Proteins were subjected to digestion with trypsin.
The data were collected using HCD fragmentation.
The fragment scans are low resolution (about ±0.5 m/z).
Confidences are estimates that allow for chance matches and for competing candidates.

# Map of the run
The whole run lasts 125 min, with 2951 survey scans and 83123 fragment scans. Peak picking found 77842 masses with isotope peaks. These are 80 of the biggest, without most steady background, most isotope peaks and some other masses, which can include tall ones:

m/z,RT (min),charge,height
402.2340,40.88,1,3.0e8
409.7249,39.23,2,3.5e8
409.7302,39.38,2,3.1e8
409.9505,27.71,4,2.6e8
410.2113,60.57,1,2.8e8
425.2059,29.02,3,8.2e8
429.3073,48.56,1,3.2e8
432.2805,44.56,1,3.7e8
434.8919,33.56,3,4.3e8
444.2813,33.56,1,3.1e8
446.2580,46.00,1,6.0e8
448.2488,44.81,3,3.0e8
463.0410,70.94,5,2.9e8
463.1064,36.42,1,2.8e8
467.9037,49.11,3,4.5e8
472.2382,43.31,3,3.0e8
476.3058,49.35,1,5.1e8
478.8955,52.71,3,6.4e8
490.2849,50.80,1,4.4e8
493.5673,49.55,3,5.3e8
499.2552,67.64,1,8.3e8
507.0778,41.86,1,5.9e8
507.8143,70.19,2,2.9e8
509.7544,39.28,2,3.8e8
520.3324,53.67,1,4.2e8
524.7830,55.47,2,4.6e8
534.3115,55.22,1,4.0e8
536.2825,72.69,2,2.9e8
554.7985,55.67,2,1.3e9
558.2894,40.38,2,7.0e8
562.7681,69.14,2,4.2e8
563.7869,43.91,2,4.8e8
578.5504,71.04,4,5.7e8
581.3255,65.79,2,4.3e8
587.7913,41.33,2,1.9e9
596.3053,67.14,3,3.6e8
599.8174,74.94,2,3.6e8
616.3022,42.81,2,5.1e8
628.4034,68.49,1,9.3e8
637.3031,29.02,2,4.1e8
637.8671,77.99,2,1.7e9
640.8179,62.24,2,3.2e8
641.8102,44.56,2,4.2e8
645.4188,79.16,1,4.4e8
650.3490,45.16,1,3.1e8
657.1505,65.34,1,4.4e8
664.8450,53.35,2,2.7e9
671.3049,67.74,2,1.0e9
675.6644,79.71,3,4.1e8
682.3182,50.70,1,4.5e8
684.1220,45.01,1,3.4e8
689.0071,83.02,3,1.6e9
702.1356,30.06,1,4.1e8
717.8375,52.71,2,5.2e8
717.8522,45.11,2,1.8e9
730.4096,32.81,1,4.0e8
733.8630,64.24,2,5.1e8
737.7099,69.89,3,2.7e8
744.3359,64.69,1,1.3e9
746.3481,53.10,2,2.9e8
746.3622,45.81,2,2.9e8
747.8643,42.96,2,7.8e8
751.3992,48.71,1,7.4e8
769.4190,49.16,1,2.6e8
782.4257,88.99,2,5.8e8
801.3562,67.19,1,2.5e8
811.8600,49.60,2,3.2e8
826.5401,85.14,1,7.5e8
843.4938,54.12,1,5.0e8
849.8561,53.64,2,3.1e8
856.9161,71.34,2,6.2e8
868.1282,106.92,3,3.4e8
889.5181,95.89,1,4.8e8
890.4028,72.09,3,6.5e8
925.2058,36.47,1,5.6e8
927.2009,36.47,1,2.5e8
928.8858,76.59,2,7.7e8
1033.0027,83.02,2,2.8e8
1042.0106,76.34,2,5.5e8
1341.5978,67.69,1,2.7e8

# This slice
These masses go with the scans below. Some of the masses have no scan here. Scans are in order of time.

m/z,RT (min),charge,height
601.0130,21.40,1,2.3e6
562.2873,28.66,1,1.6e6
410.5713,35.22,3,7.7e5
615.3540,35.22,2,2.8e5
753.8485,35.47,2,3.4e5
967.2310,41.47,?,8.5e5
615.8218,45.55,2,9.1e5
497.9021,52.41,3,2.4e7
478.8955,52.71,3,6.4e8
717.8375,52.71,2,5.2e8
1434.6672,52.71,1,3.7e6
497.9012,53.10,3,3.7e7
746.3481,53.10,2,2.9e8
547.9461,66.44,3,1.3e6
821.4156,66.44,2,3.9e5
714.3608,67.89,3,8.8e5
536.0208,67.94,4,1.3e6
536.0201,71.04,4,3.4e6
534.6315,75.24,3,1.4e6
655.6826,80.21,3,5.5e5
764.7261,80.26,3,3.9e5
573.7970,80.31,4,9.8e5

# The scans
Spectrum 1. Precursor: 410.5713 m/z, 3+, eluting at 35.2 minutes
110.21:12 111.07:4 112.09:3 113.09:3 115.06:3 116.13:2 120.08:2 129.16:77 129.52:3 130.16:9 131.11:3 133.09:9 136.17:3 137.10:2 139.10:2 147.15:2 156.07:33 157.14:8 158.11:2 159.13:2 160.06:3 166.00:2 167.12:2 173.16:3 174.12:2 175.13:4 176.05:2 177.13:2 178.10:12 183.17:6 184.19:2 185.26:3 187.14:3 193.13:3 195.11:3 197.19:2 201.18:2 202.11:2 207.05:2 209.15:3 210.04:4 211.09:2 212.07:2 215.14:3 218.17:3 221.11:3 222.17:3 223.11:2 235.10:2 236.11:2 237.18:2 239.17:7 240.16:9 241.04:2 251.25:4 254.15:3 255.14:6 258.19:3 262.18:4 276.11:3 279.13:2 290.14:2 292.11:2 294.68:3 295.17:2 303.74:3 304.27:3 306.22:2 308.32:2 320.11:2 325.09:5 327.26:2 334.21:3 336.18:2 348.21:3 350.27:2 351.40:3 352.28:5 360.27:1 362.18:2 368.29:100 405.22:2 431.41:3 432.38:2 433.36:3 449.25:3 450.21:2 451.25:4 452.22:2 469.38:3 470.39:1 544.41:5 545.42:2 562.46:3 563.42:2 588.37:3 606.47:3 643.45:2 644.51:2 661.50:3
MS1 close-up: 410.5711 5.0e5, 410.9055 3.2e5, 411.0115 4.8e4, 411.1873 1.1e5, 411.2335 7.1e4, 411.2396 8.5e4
Hits:
* GVEKPLHTLVH: 98%
Annotation: 368.29 -> y3+, 129.16 -> a2+, 156.07 -> y1+, 110.21 -> immonium H, 255.14 -> y2+, 469.38 -> y4+

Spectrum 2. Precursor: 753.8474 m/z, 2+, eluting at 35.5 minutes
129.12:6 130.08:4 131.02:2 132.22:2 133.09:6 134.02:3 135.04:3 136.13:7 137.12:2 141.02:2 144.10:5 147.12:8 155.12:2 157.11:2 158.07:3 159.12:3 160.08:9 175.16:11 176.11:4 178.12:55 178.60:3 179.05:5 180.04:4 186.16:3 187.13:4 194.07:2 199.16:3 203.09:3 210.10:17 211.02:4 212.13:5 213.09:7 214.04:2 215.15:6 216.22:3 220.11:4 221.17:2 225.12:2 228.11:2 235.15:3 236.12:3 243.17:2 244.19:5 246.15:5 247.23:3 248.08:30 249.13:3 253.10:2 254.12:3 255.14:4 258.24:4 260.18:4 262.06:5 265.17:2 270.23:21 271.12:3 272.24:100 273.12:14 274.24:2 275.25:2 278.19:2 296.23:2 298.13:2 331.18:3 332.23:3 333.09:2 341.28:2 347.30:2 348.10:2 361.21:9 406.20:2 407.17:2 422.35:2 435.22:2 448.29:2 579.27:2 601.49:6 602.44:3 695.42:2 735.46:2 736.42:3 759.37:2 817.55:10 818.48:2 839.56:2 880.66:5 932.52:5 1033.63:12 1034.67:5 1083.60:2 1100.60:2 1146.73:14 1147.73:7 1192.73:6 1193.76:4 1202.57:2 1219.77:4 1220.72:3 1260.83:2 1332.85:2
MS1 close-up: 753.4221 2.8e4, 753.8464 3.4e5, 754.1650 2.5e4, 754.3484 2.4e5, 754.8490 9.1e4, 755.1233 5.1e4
Hits:
* SC(cam)IITDSQTNDPR: 99%
Annotation: 272.24 -> y2+, 248.08 -> b2+, 1146.73 -> y10+, 1033.63 -> y9+, 175.16 -> y1+, 817.55 -> y7+, 361.21 -> b3+, 1147.73 -> y10+ 13C, 932.52 -> y8+, 1034.67 -> y9+ 13C, 220.11 -> a2+, 759.37 -> b7-H2O+, 818.48 -> y7+ 13C

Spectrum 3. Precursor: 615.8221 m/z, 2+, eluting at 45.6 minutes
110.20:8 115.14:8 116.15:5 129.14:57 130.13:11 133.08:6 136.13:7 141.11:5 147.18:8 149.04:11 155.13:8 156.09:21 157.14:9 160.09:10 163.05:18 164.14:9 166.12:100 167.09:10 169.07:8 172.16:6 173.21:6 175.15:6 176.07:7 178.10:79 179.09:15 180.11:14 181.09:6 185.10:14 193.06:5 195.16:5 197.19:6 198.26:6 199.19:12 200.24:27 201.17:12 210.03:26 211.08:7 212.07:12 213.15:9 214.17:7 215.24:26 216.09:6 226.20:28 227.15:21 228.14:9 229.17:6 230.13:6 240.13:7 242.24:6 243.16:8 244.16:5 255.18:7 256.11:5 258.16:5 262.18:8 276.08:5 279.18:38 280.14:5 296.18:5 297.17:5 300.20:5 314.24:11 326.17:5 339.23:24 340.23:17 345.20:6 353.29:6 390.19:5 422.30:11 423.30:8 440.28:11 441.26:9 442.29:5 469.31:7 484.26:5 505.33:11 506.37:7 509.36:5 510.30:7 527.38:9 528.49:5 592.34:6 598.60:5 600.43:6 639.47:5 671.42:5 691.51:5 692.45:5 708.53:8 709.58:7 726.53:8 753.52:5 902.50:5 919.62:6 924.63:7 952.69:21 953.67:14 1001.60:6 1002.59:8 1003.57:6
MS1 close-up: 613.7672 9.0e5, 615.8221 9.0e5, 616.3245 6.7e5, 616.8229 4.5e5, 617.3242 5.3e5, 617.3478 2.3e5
Hits:
* KAPQLTSPELM(ox): 99%
Annotation: 166.12 -> y1+, 279.18 -> y2+, 200.24 -> b2+, 952.69 -> b9+, 953.67 -> b9+ 13C, 505.33 -> y4+, 708.53 -> b7-H2O+, 726.53 -> b7+, 592.34 -> y5+, 172.16 -> a2+, 390.19 -> y3-H2O+, 639.47 -> b6+

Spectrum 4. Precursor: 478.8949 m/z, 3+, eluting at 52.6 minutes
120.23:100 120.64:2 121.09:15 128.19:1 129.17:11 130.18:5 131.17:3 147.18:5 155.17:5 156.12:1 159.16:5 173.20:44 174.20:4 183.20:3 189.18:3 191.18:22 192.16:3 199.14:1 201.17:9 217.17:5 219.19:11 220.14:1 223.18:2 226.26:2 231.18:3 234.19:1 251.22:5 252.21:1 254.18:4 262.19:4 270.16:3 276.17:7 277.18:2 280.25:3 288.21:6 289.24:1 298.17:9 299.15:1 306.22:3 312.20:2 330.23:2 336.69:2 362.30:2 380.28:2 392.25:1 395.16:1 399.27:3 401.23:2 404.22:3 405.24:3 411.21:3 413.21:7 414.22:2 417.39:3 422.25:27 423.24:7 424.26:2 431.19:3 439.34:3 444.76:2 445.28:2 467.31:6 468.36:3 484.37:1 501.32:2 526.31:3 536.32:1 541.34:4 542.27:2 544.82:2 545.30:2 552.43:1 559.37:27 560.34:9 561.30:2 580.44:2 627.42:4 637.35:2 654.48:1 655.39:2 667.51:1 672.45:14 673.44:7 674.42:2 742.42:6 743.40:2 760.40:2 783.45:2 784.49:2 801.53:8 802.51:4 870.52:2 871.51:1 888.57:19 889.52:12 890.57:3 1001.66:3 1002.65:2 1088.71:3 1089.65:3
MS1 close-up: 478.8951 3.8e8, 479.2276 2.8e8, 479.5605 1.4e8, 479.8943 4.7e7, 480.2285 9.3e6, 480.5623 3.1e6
Hits:
* GAFASLSELHC(cam)DK: 99%
Annotation: 120.23 -> immonium F, 422.25 -> y3+, 559.37 -> y4+, 888.57 -> y7+, 672.45 -> y5+, 889.52 -> y7+ 13C, 129.17 -> b2+, 560.34 -> y4+ 13C, 801.53 -> y6+, 673.44 -> y5+ 13C, 276.17 -> b3+, 423.24 -> y3+ 13C, 147.18 -> y1+, 802.51 -> y6+ 13C, 541.34 -> y4-H2O+, 262.19 -> y2+, 1088.71 -> y9+, 1001.66 -> y8+, 280.25 -> y4++, 405.24 -> y3-NH3+, 655.39 -> y5-NH3+, 580.44 -> y10++, 1002.65 -> y8+ 13C, 542.27 -> y4-H2O+ 13C

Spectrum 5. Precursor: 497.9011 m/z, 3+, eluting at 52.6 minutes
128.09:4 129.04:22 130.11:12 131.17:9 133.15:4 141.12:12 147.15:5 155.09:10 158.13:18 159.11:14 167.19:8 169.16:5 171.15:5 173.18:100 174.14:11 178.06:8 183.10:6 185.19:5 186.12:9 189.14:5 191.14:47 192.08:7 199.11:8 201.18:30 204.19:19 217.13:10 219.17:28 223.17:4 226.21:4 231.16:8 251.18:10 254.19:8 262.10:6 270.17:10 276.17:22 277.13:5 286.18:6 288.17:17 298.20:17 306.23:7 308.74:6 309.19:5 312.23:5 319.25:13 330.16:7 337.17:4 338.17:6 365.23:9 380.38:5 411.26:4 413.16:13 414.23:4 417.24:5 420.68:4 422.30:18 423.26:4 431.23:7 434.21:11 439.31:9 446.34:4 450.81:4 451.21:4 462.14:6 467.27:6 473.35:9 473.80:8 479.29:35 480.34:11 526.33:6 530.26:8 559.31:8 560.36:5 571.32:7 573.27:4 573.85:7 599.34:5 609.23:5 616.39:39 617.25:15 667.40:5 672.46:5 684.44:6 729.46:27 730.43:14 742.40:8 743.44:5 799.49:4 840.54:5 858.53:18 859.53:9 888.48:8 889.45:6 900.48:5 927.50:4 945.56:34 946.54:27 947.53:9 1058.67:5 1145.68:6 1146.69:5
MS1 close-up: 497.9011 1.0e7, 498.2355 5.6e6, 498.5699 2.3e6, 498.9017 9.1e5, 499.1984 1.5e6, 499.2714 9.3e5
Hits:
* GAFASLSELH(cam)C(cam)DK: 35%
* GAFASLSELHC(cam)D(cam)K: 30%
* GAFASLSELHC(cam)DK(cam): 5%
* none of these: 30%
Annotation (best match): 616.39 -> y4+, 479.29 -> y12+++, 945.56 -> y7+, 729.46 -> y5+, 129.04 -> b2+, 276.17 -> b3+, 858.53 -> y6+, 422.30 -> y3+, 617.25 -> y4+ 13C, 730.43 -> y5+ 13C, 319.25 -> a4+, 434.21 -> b5+, 365.23 -> y5++, 859.53 -> y6+ 13C, 473.35 -> y7++, 1145.68 -> y9+, 147.15 -> y1+, 1058.67 -> y8+, 599.34 -> y4-NH3+, 1146.69 -> y9+ 13C, 423.26 -> y3+ 13C

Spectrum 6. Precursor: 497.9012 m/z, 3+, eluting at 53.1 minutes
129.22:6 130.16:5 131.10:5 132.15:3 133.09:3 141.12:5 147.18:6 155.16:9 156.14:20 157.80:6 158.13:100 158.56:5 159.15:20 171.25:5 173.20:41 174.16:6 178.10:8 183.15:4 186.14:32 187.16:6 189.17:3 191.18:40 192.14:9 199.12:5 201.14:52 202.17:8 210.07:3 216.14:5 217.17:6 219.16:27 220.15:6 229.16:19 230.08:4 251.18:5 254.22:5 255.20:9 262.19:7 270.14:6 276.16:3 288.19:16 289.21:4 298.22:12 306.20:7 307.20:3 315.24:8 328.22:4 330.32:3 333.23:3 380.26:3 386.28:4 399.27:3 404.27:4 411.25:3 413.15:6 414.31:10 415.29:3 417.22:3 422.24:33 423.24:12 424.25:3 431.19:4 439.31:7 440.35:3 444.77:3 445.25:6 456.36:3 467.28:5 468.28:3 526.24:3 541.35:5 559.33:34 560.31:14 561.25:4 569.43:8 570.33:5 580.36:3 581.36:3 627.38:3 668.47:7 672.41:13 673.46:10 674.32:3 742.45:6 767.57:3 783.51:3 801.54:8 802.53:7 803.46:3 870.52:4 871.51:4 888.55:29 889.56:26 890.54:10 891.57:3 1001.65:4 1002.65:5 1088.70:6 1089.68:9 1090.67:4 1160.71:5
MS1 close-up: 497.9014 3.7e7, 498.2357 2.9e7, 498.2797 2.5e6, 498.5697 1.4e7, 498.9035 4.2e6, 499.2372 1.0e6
Hits:
* GTFANLSELHC(cam)DK: 90%
Annotation: 559.33 -> y4+, 422.24 -> y3+, 888.55 -> y7+, 288.19 -> b3-H2O+, 560.31 -> y4+ 13C, 672.41 -> y5+, 423.24 -> y3+ 13C, 306.20 -> b3+, 262.19 -> y2+, 147.18 -> y1+, 129.22 -> y1-H2O+, 141.12 -> b2-H2O+, 1001.65 -> y8+, 404.27 -> y3-H2O+, 444.77 -> y7++

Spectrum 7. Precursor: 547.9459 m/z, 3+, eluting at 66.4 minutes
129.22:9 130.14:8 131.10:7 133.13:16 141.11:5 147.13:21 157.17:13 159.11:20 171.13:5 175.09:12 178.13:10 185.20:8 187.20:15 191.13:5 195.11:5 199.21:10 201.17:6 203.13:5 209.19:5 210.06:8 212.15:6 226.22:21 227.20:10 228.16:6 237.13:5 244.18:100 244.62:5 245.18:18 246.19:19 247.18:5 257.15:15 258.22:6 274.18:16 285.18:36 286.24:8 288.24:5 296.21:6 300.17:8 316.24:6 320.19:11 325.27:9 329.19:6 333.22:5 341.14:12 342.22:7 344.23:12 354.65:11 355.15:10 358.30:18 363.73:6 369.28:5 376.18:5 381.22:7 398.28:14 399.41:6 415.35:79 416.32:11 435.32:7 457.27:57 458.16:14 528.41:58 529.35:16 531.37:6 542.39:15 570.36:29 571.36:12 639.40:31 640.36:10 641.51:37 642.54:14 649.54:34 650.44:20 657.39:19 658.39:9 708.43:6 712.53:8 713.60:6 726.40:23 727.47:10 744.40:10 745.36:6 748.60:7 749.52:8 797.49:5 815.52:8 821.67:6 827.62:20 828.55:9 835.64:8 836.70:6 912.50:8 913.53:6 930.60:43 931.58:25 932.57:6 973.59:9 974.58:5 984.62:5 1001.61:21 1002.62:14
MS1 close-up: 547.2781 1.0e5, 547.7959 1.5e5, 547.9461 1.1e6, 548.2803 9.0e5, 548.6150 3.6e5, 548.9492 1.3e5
Hits:
* HFGDLSSADAILGNPK: 99%
Annotation: 244.18 -> y2+, 415.35 -> y4+, 528.41 -> y5+, 457.27 -> b4+, 930.60 -> b9+, 641.51 -> y6+, 285.18 -> b2+, 639.40 -> b6-H2O+, 570.36 -> b5+, 931.58 -> b9+ 13C, 726.40 -> b7-H2O+, 1001.61 -> b10+, 147.13 -> y1+, 226.22 -> y2-H2O+, 827.62 -> y8+, 657.39 -> b6+, 358.30 -> y3+, 529.35 -> y5+ 13C, 257.15 -> a2+, 398.28 -> y4-NH3+, 458.16 -> b4+ 13C, 642.54 -> y6+ 13C, 1002.62 -> b10+ 13C, 571.36 -> b5+ 13C, 416.32 -> y4+ 13C, 744.40 -> b7+, 640.36 -> b6-H2O+ 13C, 727.47 -> b7-H2O+ 13C, 828.55 -> y8+ 13C, 129.22 -> y1-H2O+, 658.39 -> b6+ 13C, 712.53 -> y7+, 912.50 -> b9-H2O+, 815.52 -> b8+, 748.60 -> b15++, 329.19 -> b6++, 745.36 -> b7+ 13C, 797.49 -> b8-H2O+

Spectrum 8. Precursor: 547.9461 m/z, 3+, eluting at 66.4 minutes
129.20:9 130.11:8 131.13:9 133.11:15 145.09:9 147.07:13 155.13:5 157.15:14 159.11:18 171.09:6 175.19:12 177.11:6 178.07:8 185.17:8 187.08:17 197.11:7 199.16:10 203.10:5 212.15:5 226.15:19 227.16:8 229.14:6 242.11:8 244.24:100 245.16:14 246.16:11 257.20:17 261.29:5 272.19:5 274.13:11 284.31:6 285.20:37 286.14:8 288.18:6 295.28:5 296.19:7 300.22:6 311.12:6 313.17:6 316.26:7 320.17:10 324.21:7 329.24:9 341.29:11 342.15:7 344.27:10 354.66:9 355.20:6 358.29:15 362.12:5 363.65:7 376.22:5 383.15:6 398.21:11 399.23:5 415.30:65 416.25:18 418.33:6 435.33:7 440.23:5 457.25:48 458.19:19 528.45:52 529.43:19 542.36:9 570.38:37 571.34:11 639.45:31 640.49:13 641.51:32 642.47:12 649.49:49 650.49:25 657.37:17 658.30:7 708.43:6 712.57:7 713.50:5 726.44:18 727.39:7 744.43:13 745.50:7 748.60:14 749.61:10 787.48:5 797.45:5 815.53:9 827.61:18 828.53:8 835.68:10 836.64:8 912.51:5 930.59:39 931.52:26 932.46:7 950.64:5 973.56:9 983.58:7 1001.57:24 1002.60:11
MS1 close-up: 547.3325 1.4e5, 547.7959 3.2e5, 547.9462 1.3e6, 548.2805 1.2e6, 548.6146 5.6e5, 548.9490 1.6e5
Same precursor as scan 7 and at about the same time. The peaks in common include that scan's y1+, y2+, y3+, y4+, y5+, y6+, y7+ and y8+.
Hits:
* HFGDLSSADAILGNPK: 99%
Annotation: 244.24 -> y2+, 415.30 -> y4+, 528.45 -> y5+, 457.25 -> b4+, 930.59 -> b9+, 285.20 -> b2+, 570.38 -> b5+, 641.51 -> y6+, 639.45 -> b6-H2O+, 931.52 -> b9+ 13C, 1001.57 -> b10+, 529.43 -> y5+ 13C, 458.19 -> b4+ 13C, 726.44 -> b7-H2O+, 416.25 -> y4+ 13C, 827.61 -> y8+, 257.20 -> a2+, 657.37 -> b6+, 358.29 -> y3+, 748.60 -> b15++, 147.07 -> y1+, 640.49 -> b6-H2O+ 13C, 744.43 -> b7+, 642.47 -> y6+ 13C, 1002.60 -> b10+ 13C, 341.29 -> y3-NH3+, 571.34 -> b5+ 13C, 329.24 -> b6++, 815.53 -> b8+, 129.20 -> y1-H2O+, 828.53 -> y8+ 13C, 712.57 -> y7+, 324.21 -> b3-H2O+, 745.50 -> b7+ 13C, 727.39 -> b7-H2O+ 13C, 658.30 -> b6+ 13C, 229.14 -> b4++, 912.51 -> b9-H2O+, 797.45 -> b8-H2O+

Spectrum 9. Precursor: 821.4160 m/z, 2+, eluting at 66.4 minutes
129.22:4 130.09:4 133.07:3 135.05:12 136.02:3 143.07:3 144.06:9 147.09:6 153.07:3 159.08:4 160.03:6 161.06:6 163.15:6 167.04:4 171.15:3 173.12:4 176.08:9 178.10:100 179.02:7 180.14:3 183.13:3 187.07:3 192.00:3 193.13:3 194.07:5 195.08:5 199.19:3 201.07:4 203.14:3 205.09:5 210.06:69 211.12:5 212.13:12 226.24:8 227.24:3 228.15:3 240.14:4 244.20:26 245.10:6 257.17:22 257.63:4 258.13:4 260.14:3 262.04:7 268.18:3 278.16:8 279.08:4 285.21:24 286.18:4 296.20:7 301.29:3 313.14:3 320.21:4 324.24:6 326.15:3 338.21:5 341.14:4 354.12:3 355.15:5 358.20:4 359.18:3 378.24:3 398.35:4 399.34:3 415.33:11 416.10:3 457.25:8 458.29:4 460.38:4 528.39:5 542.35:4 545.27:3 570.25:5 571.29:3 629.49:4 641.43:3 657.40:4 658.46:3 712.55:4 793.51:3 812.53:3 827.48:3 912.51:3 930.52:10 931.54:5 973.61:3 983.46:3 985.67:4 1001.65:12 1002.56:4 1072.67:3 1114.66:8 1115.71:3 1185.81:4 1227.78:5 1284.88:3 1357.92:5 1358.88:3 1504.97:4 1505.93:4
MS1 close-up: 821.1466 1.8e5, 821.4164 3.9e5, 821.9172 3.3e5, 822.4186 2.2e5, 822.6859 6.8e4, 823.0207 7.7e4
The same neutral mass as scan 8, in a different charge state and at about the same time. The peaks in common include scan 8's b10+, y2+, y3+, y4+, y5+, y6+, y7+ and y8+.
Hits:
* HFGDLSSADAILGNPK: 99%
Annotation: 244.20 -> y2+, 285.21 -> b2+, 257.17 -> a2+, 1001.65 -> b10+, 415.33 -> y4+, 930.52 -> b9+, 1114.66 -> b11+, 226.24 -> y2-H2O+, 457.25 -> b4+, 324.24 -> b3-H2O+, 1227.78 -> b12+, 528.39 -> y5+, 931.54 -> b9+ 13C, 570.25 -> b5+, 1002.56 -> b10+ 13C, 712.55 -> y7+, 657.40 -> b6+, 129.22 -> y1-H2O+, 358.20 -> y3+, 398.35 -> y4-NH3+, 985.67 -> y10+, 1185.81 -> y12+, 542.35 -> a5+, 1115.71 -> b11+ 13C, 812.53 -> precursor-H2O++, 912.51 -> b9-H2O+, 1072.67 -> y11+, 641.43 -> y6+, 827.48 -> y8+, 983.46 -> b10-H2O+

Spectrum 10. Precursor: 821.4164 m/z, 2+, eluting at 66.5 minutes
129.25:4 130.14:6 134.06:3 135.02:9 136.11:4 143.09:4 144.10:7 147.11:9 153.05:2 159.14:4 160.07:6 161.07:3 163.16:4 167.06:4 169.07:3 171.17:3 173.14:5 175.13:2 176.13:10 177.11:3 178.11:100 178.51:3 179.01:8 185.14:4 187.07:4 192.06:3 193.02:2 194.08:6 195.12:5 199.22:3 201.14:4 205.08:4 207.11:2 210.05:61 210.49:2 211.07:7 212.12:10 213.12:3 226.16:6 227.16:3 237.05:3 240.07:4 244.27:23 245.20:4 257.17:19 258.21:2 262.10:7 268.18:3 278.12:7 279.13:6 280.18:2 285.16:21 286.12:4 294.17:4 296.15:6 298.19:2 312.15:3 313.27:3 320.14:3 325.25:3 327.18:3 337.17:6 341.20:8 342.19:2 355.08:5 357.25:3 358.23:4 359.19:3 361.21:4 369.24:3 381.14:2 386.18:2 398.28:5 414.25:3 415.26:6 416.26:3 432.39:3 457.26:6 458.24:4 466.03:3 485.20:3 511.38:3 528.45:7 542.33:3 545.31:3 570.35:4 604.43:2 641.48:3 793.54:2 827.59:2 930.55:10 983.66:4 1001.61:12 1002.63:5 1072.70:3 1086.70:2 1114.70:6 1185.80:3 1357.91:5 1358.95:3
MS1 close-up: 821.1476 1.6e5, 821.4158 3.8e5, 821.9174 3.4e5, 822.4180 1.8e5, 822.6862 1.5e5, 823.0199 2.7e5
The same precursor as scan 9 and at about the same time. Recurring here: that scan's y2+, y3+, y4+, y5+, y6+, y8+, y11+ and y12+.
Hits:
* HFGDLSSADAILGNPK: 99%
Annotation: 244.27 -> y2+, 285.16 -> b2+, 257.17 -> a2+, 1001.61 -> b10+, 930.55 -> b9+, 147.11 -> y1+, 528.45 -> y5+, 415.26 -> y4+, 457.26 -> b4+, 1114.70 -> b11+, 130.14 -> y1-NH3+, 398.28 -> y4-NH3+, 1357.91 -> y14+, 1002.63 -> b10+ 13C, 358.23 -> y3+, 129.25 -> y1-H2O+, 570.35 -> b5+, 542.33 -> a5+, 1185.80 -> y12+, 511.38 -> y5-NH3+, 1358.95 -> y14+ 13C, 641.48 -> y6+, 1072.70 -> y11+, 827.59 -> y8+

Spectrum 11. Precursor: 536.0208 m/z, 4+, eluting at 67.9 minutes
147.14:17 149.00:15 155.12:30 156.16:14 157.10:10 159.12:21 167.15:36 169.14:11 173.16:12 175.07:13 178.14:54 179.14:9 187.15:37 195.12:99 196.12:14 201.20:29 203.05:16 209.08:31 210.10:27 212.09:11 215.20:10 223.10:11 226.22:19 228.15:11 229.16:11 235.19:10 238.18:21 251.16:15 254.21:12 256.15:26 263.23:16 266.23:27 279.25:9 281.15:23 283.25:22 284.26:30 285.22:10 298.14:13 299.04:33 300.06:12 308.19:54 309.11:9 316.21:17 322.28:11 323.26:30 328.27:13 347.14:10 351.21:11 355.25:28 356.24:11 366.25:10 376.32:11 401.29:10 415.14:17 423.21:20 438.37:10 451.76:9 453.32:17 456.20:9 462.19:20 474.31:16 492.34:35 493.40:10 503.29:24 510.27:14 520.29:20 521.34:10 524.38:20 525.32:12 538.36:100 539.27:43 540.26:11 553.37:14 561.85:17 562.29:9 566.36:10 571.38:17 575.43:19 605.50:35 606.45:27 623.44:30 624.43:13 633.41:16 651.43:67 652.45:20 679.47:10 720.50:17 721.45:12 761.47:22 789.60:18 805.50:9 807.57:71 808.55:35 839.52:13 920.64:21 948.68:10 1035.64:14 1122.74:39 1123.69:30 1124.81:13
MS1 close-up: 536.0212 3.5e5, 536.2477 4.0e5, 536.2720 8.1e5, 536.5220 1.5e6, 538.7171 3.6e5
Hits:
* GHLDDLPGTLSDLSDLHAHK: 99%
Annotation: 538.36 -> b5+, 195.12 -> b2+, 807.57 -> y7+, 651.43 -> b6+, 308.19 -> b3+, 539.27 -> b5+ 13C, 1122.74 -> y10+, 167.15 -> a2+, 605.50 -> y5+, 492.34 -> y4+, 808.55 -> y7+ 13C, 284.26 -> y2+, 1123.69 -> y10+ 13C, 355.25 -> y3+, 266.23 -> y2-H2O+, 920.64 -> y8+, 652.45 -> b6+ 13C, 423.21 -> b4+, 520.29 -> b5-H2O+, 561.85 -> y10++, 147.14 -> y1+, 720.50 -> y6+, 474.31 -> y4-H2O+, 633.41 -> b6-H2O+, 1035.64 -> y9+, 510.27 -> b10++ or a5+, 493.40 -> y4+ 13C, 805.50 -> b8+

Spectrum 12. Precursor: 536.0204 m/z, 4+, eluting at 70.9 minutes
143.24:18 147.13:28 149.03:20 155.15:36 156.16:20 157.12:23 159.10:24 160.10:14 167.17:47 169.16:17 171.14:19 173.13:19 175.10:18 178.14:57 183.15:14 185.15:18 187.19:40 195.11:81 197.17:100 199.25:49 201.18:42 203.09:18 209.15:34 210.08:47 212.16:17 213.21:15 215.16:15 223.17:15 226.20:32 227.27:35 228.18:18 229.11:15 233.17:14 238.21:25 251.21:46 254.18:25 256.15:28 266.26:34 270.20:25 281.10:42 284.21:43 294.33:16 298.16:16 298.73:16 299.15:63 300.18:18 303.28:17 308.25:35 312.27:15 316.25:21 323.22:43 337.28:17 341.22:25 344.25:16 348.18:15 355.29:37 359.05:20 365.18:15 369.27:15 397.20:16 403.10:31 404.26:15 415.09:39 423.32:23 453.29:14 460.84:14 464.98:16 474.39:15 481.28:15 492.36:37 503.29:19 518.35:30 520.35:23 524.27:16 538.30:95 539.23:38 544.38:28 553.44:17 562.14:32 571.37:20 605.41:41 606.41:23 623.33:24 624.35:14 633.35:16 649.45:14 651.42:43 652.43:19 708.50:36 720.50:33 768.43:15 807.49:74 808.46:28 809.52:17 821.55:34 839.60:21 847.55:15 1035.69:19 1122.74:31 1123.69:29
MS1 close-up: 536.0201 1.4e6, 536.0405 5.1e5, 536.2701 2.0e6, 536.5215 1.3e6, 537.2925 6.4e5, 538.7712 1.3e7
Same precursor as scan 11, but 3 min later. Shared peaks include scan 11's y3+, y4+, y5+, y6+, y7+, y9+, y10+ and y10++.
Hits:
* GHLDDLPGTLSDLSDLHAHK: 99%
Annotation: 538.30 -> b5+, 195.11 -> b2+, 807.49 -> y7+, 167.17 -> a2+, 284.21 -> y2+, 651.42 -> b6+, 605.41 -> y5+, 539.23 -> b5+ 13C, 355.29 -> y3+, 492.36 -> y4+, 308.25 -> b3+, 266.26 -> y2-H2O+, 720.50 -> y6+, 562.14 -> y10++, 1122.74 -> y10+, 518.35 -> y9++, 147.13 -> y1+, 808.46 -> y7+ 13C, 423.32 -> b4+, 652.43 -> b6+ 13C, 1035.69 -> y9+, 303.28 -> y5++, 212.16 -> b4++, 337.28 -> y3-H2O+, 633.35 -> b6-H2O+, 460.84 -> y8++

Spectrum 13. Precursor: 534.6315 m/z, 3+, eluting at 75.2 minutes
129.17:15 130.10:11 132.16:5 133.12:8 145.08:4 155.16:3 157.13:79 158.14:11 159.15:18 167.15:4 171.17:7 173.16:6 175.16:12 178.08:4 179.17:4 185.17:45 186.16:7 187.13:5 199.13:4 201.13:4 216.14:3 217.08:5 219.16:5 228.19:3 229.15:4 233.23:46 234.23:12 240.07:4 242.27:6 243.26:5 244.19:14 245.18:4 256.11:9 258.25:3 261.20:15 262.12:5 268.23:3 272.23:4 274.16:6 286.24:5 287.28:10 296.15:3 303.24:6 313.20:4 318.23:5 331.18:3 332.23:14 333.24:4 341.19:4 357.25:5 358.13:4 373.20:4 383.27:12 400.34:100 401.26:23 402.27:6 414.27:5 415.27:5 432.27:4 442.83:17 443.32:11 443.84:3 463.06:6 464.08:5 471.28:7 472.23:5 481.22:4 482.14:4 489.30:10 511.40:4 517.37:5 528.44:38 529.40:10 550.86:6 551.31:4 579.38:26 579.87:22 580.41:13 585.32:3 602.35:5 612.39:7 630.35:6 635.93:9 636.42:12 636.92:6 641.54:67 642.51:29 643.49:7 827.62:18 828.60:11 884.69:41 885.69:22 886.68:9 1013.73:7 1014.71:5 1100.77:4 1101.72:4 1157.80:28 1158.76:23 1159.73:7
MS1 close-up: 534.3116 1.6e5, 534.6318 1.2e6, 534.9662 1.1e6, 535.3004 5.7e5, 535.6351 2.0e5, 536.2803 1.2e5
Hits:
* ALFLGSEGWLKPGAR: 99%
Annotation: 400.34 -> y4+, 157.13 -> a2+ or y1-H2O+, 641.54 -> y6+, 185.17 -> b2+, 884.69 -> y8+, 528.44 -> y5+, 642.51 -> y6+ 13C, 1157.80 -> y11+, 579.38 -> y11++, 401.26 -> y4+ 13C, 1158.76 -> y11+ 13C, 885.69 -> y8+ 13C, 827.62 -> y7+, 159.15 -> immonium W, 442.83 -> y8++, 332.23 -> b3+, 383.27 -> y4-NH3+, 175.16 -> y1+, 828.60 -> y7+ 13C, 529.40 -> y5+ 13C, 635.93 -> y12++, 1013.73 -> y9+, 550.86 -> y10++, 303.24 -> y3+, 1014.71 -> y9+ 13C, 1100.77 -> y10+

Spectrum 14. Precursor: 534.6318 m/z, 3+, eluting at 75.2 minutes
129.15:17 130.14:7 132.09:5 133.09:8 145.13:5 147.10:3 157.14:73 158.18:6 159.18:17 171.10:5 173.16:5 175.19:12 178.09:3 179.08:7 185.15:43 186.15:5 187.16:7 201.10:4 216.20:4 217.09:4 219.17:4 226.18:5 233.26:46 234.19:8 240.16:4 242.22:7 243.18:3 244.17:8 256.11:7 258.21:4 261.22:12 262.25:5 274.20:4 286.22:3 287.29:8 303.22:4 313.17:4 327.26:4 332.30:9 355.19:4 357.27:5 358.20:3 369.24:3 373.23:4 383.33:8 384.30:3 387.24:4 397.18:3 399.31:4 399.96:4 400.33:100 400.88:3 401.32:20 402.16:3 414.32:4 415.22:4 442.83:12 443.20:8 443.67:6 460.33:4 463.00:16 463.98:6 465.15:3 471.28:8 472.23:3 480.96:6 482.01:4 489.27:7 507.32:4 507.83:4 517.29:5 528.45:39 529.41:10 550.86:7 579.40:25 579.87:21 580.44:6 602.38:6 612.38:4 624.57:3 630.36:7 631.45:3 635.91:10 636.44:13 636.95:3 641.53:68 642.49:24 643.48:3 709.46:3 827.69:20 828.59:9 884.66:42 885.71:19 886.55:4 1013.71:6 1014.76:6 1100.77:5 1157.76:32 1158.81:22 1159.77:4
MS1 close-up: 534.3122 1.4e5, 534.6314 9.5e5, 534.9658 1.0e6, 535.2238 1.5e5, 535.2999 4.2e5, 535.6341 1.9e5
The same precursor as scan 13 and at about the same time. Recurring here: that scan's y8+, y8++, y9+, y10+, y10++, y11+, y11++ and y12++.
Hits:
* ALFLGSEGWLKPGAR: 99%
Annotation: 400.33 -> y4+, 157.14 -> y1-H2O+ or a2+, 641.53 -> y6+, 185.15 -> b2+, 884.66 -> y8+, 528.45 -> y5+, 1157.76 -> y11+, 579.40 -> y11++, 642.49 -> y6+ 13C, 1158.81 -> y11+ 13C, 827.69 -> y7+, 885.71 -> y8+ 13C, 159.18 -> immonium W, 442.83 -> y8++, 175.19 -> y1+, 635.91 -> y12++, 529.41 -> y5+ 13C, 828.59 -> y7+ 13C, 332.30 -> b3+, 383.33 -> y4-NH3+, 550.86 -> y10++, 1013.71 -> y9+, 1100.77 -> y10+, 414.32 -> y7++, 303.22 -> y3+, 286.22 -> y3-NH3+, 709.46 -> y13++, 384.30 -> y4-NH3+ 13C

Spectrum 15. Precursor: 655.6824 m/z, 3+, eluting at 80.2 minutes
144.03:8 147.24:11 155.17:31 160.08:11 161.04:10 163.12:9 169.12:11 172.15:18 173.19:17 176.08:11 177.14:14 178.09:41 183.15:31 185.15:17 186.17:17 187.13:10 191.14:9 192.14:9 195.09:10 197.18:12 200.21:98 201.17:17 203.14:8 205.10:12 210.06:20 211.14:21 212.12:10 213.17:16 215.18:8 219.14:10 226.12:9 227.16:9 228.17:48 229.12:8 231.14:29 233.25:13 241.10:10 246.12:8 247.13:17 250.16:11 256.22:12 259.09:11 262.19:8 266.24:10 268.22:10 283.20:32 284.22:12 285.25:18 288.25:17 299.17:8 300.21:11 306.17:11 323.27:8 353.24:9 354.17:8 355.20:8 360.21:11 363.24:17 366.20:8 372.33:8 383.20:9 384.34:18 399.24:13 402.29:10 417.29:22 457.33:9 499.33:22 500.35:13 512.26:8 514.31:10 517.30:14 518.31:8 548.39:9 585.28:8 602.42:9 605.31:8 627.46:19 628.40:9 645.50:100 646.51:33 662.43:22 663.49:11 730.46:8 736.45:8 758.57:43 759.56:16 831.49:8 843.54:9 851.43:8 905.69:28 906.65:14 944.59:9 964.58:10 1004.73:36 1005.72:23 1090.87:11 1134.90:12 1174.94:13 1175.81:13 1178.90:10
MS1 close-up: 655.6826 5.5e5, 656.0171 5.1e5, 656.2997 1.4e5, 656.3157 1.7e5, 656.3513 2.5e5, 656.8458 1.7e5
Hits:
* NLGFTEEGIVFLPK(cam)TDK: 70%
* none of these: 30%
Annotation: 645.50 -> y5+, 200.21 -> a2+, 228.17 -> b2+, 758.57 -> y6+, 1004.73 -> y8+, 646.51 -> y5+ 13C, 905.69 -> y7+, 1005.72 -> y8+ 13C, 662.43 -> b6+, 627.46 -> y5-H2O+, 285.25 -> b3+, 363.24 -> y3+, 759.56 -> y6+ 13C, 906.65 -> y7+ 13C, 147.24 -> y1+, 663.49 -> b6+ 13C, 268.22 -> b3-NH3+, 548.39 -> y4+, 512.26 -> y13+++, 262.19 -> y2+

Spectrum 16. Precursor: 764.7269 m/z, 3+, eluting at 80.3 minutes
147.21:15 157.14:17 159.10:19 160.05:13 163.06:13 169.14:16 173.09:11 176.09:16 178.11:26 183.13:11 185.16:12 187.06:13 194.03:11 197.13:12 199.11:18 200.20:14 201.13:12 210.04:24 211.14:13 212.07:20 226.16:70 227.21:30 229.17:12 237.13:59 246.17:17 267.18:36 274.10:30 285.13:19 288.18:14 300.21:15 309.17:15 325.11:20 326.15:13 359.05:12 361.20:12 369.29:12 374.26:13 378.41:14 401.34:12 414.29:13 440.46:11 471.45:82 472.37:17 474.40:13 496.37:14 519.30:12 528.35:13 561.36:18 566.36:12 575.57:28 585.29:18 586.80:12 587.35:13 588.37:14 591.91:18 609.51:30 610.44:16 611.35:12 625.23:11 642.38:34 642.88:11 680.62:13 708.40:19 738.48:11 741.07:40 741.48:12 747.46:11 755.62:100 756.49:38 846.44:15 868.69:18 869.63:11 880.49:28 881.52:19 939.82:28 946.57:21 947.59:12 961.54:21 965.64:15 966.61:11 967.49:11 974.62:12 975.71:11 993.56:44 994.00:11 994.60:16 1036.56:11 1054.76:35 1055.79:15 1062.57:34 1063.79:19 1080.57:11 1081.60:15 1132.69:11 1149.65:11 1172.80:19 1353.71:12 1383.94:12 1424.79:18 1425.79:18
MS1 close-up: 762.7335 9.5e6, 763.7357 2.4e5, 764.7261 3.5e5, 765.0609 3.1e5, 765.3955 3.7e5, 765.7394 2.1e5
Hits:
* FFEHFGDLSSADAILGNPKVK: 99%
Annotation: 755.62 -> y7+, 471.45 -> y4+, 993.56 -> b8+, 756.49 -> y7+ 13C, 267.18 -> a2+, 1054.76 -> y10+, 642.38 -> y6+, 1062.57 -> b9-H2O+, 880.49 -> b7+, 939.82 -> y9+, 708.40 -> b5+, 881.52 -> b7+ 13C, 1424.79 -> b13+, 1425.79 -> b13+ 13C, 561.36 -> b4+, 868.69 -> y8+, 246.17 -> y2+, 472.37 -> y4+ 13C, 147.21 -> y1+, 1055.79 -> y10+ 13C, 374.26 -> y3+ or b6-H2O++, 1353.71 -> b12+, 869.63 -> y8+ 13C, 747.46 -> b6-H2O+, 1080.57 -> b9+, 1149.65 -> b10-H2O+

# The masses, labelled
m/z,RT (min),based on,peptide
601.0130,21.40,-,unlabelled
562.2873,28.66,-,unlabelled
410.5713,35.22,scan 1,GVEKPLHTLVH
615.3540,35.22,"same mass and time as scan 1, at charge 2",GVEKPLHTLVH
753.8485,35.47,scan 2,SC(cam)IITDSQTNDPR
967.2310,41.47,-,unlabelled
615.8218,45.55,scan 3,KAPQLTSPELM(ox)
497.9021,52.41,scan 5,GAFASLSELH(cam)C(cam)DK (only a guess)
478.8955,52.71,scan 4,GAFASLSELHC(cam)DK
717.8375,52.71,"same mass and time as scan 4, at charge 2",GAFASLSELHC(cam)DK
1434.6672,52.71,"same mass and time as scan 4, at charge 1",GAFASLSELHC(cam)DK
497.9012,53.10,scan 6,GTFANLSELHC(cam)DK
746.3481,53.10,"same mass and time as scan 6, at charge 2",GTFANLSELHC(cam)DK
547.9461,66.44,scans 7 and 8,HFGDLSSADAILGNPK
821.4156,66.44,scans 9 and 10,HFGDLSSADAILGNPK
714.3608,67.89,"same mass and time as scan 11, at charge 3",GHLDDLPGTLSDLSDLHAHK
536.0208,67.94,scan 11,GHLDDLPGTLSDLSDLHAHK
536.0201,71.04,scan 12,GHLDDLPGTLSDLSDLHAHK
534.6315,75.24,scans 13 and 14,ALFLGSEGWLKPGAR
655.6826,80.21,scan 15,NLGFTEEGIVFLPK(cam)TDK (uncertain)
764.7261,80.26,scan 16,FFEHFGDLSSADAILGNPKVK
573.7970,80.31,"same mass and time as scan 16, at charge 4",FFEHFGDLSSADAILGNPKVK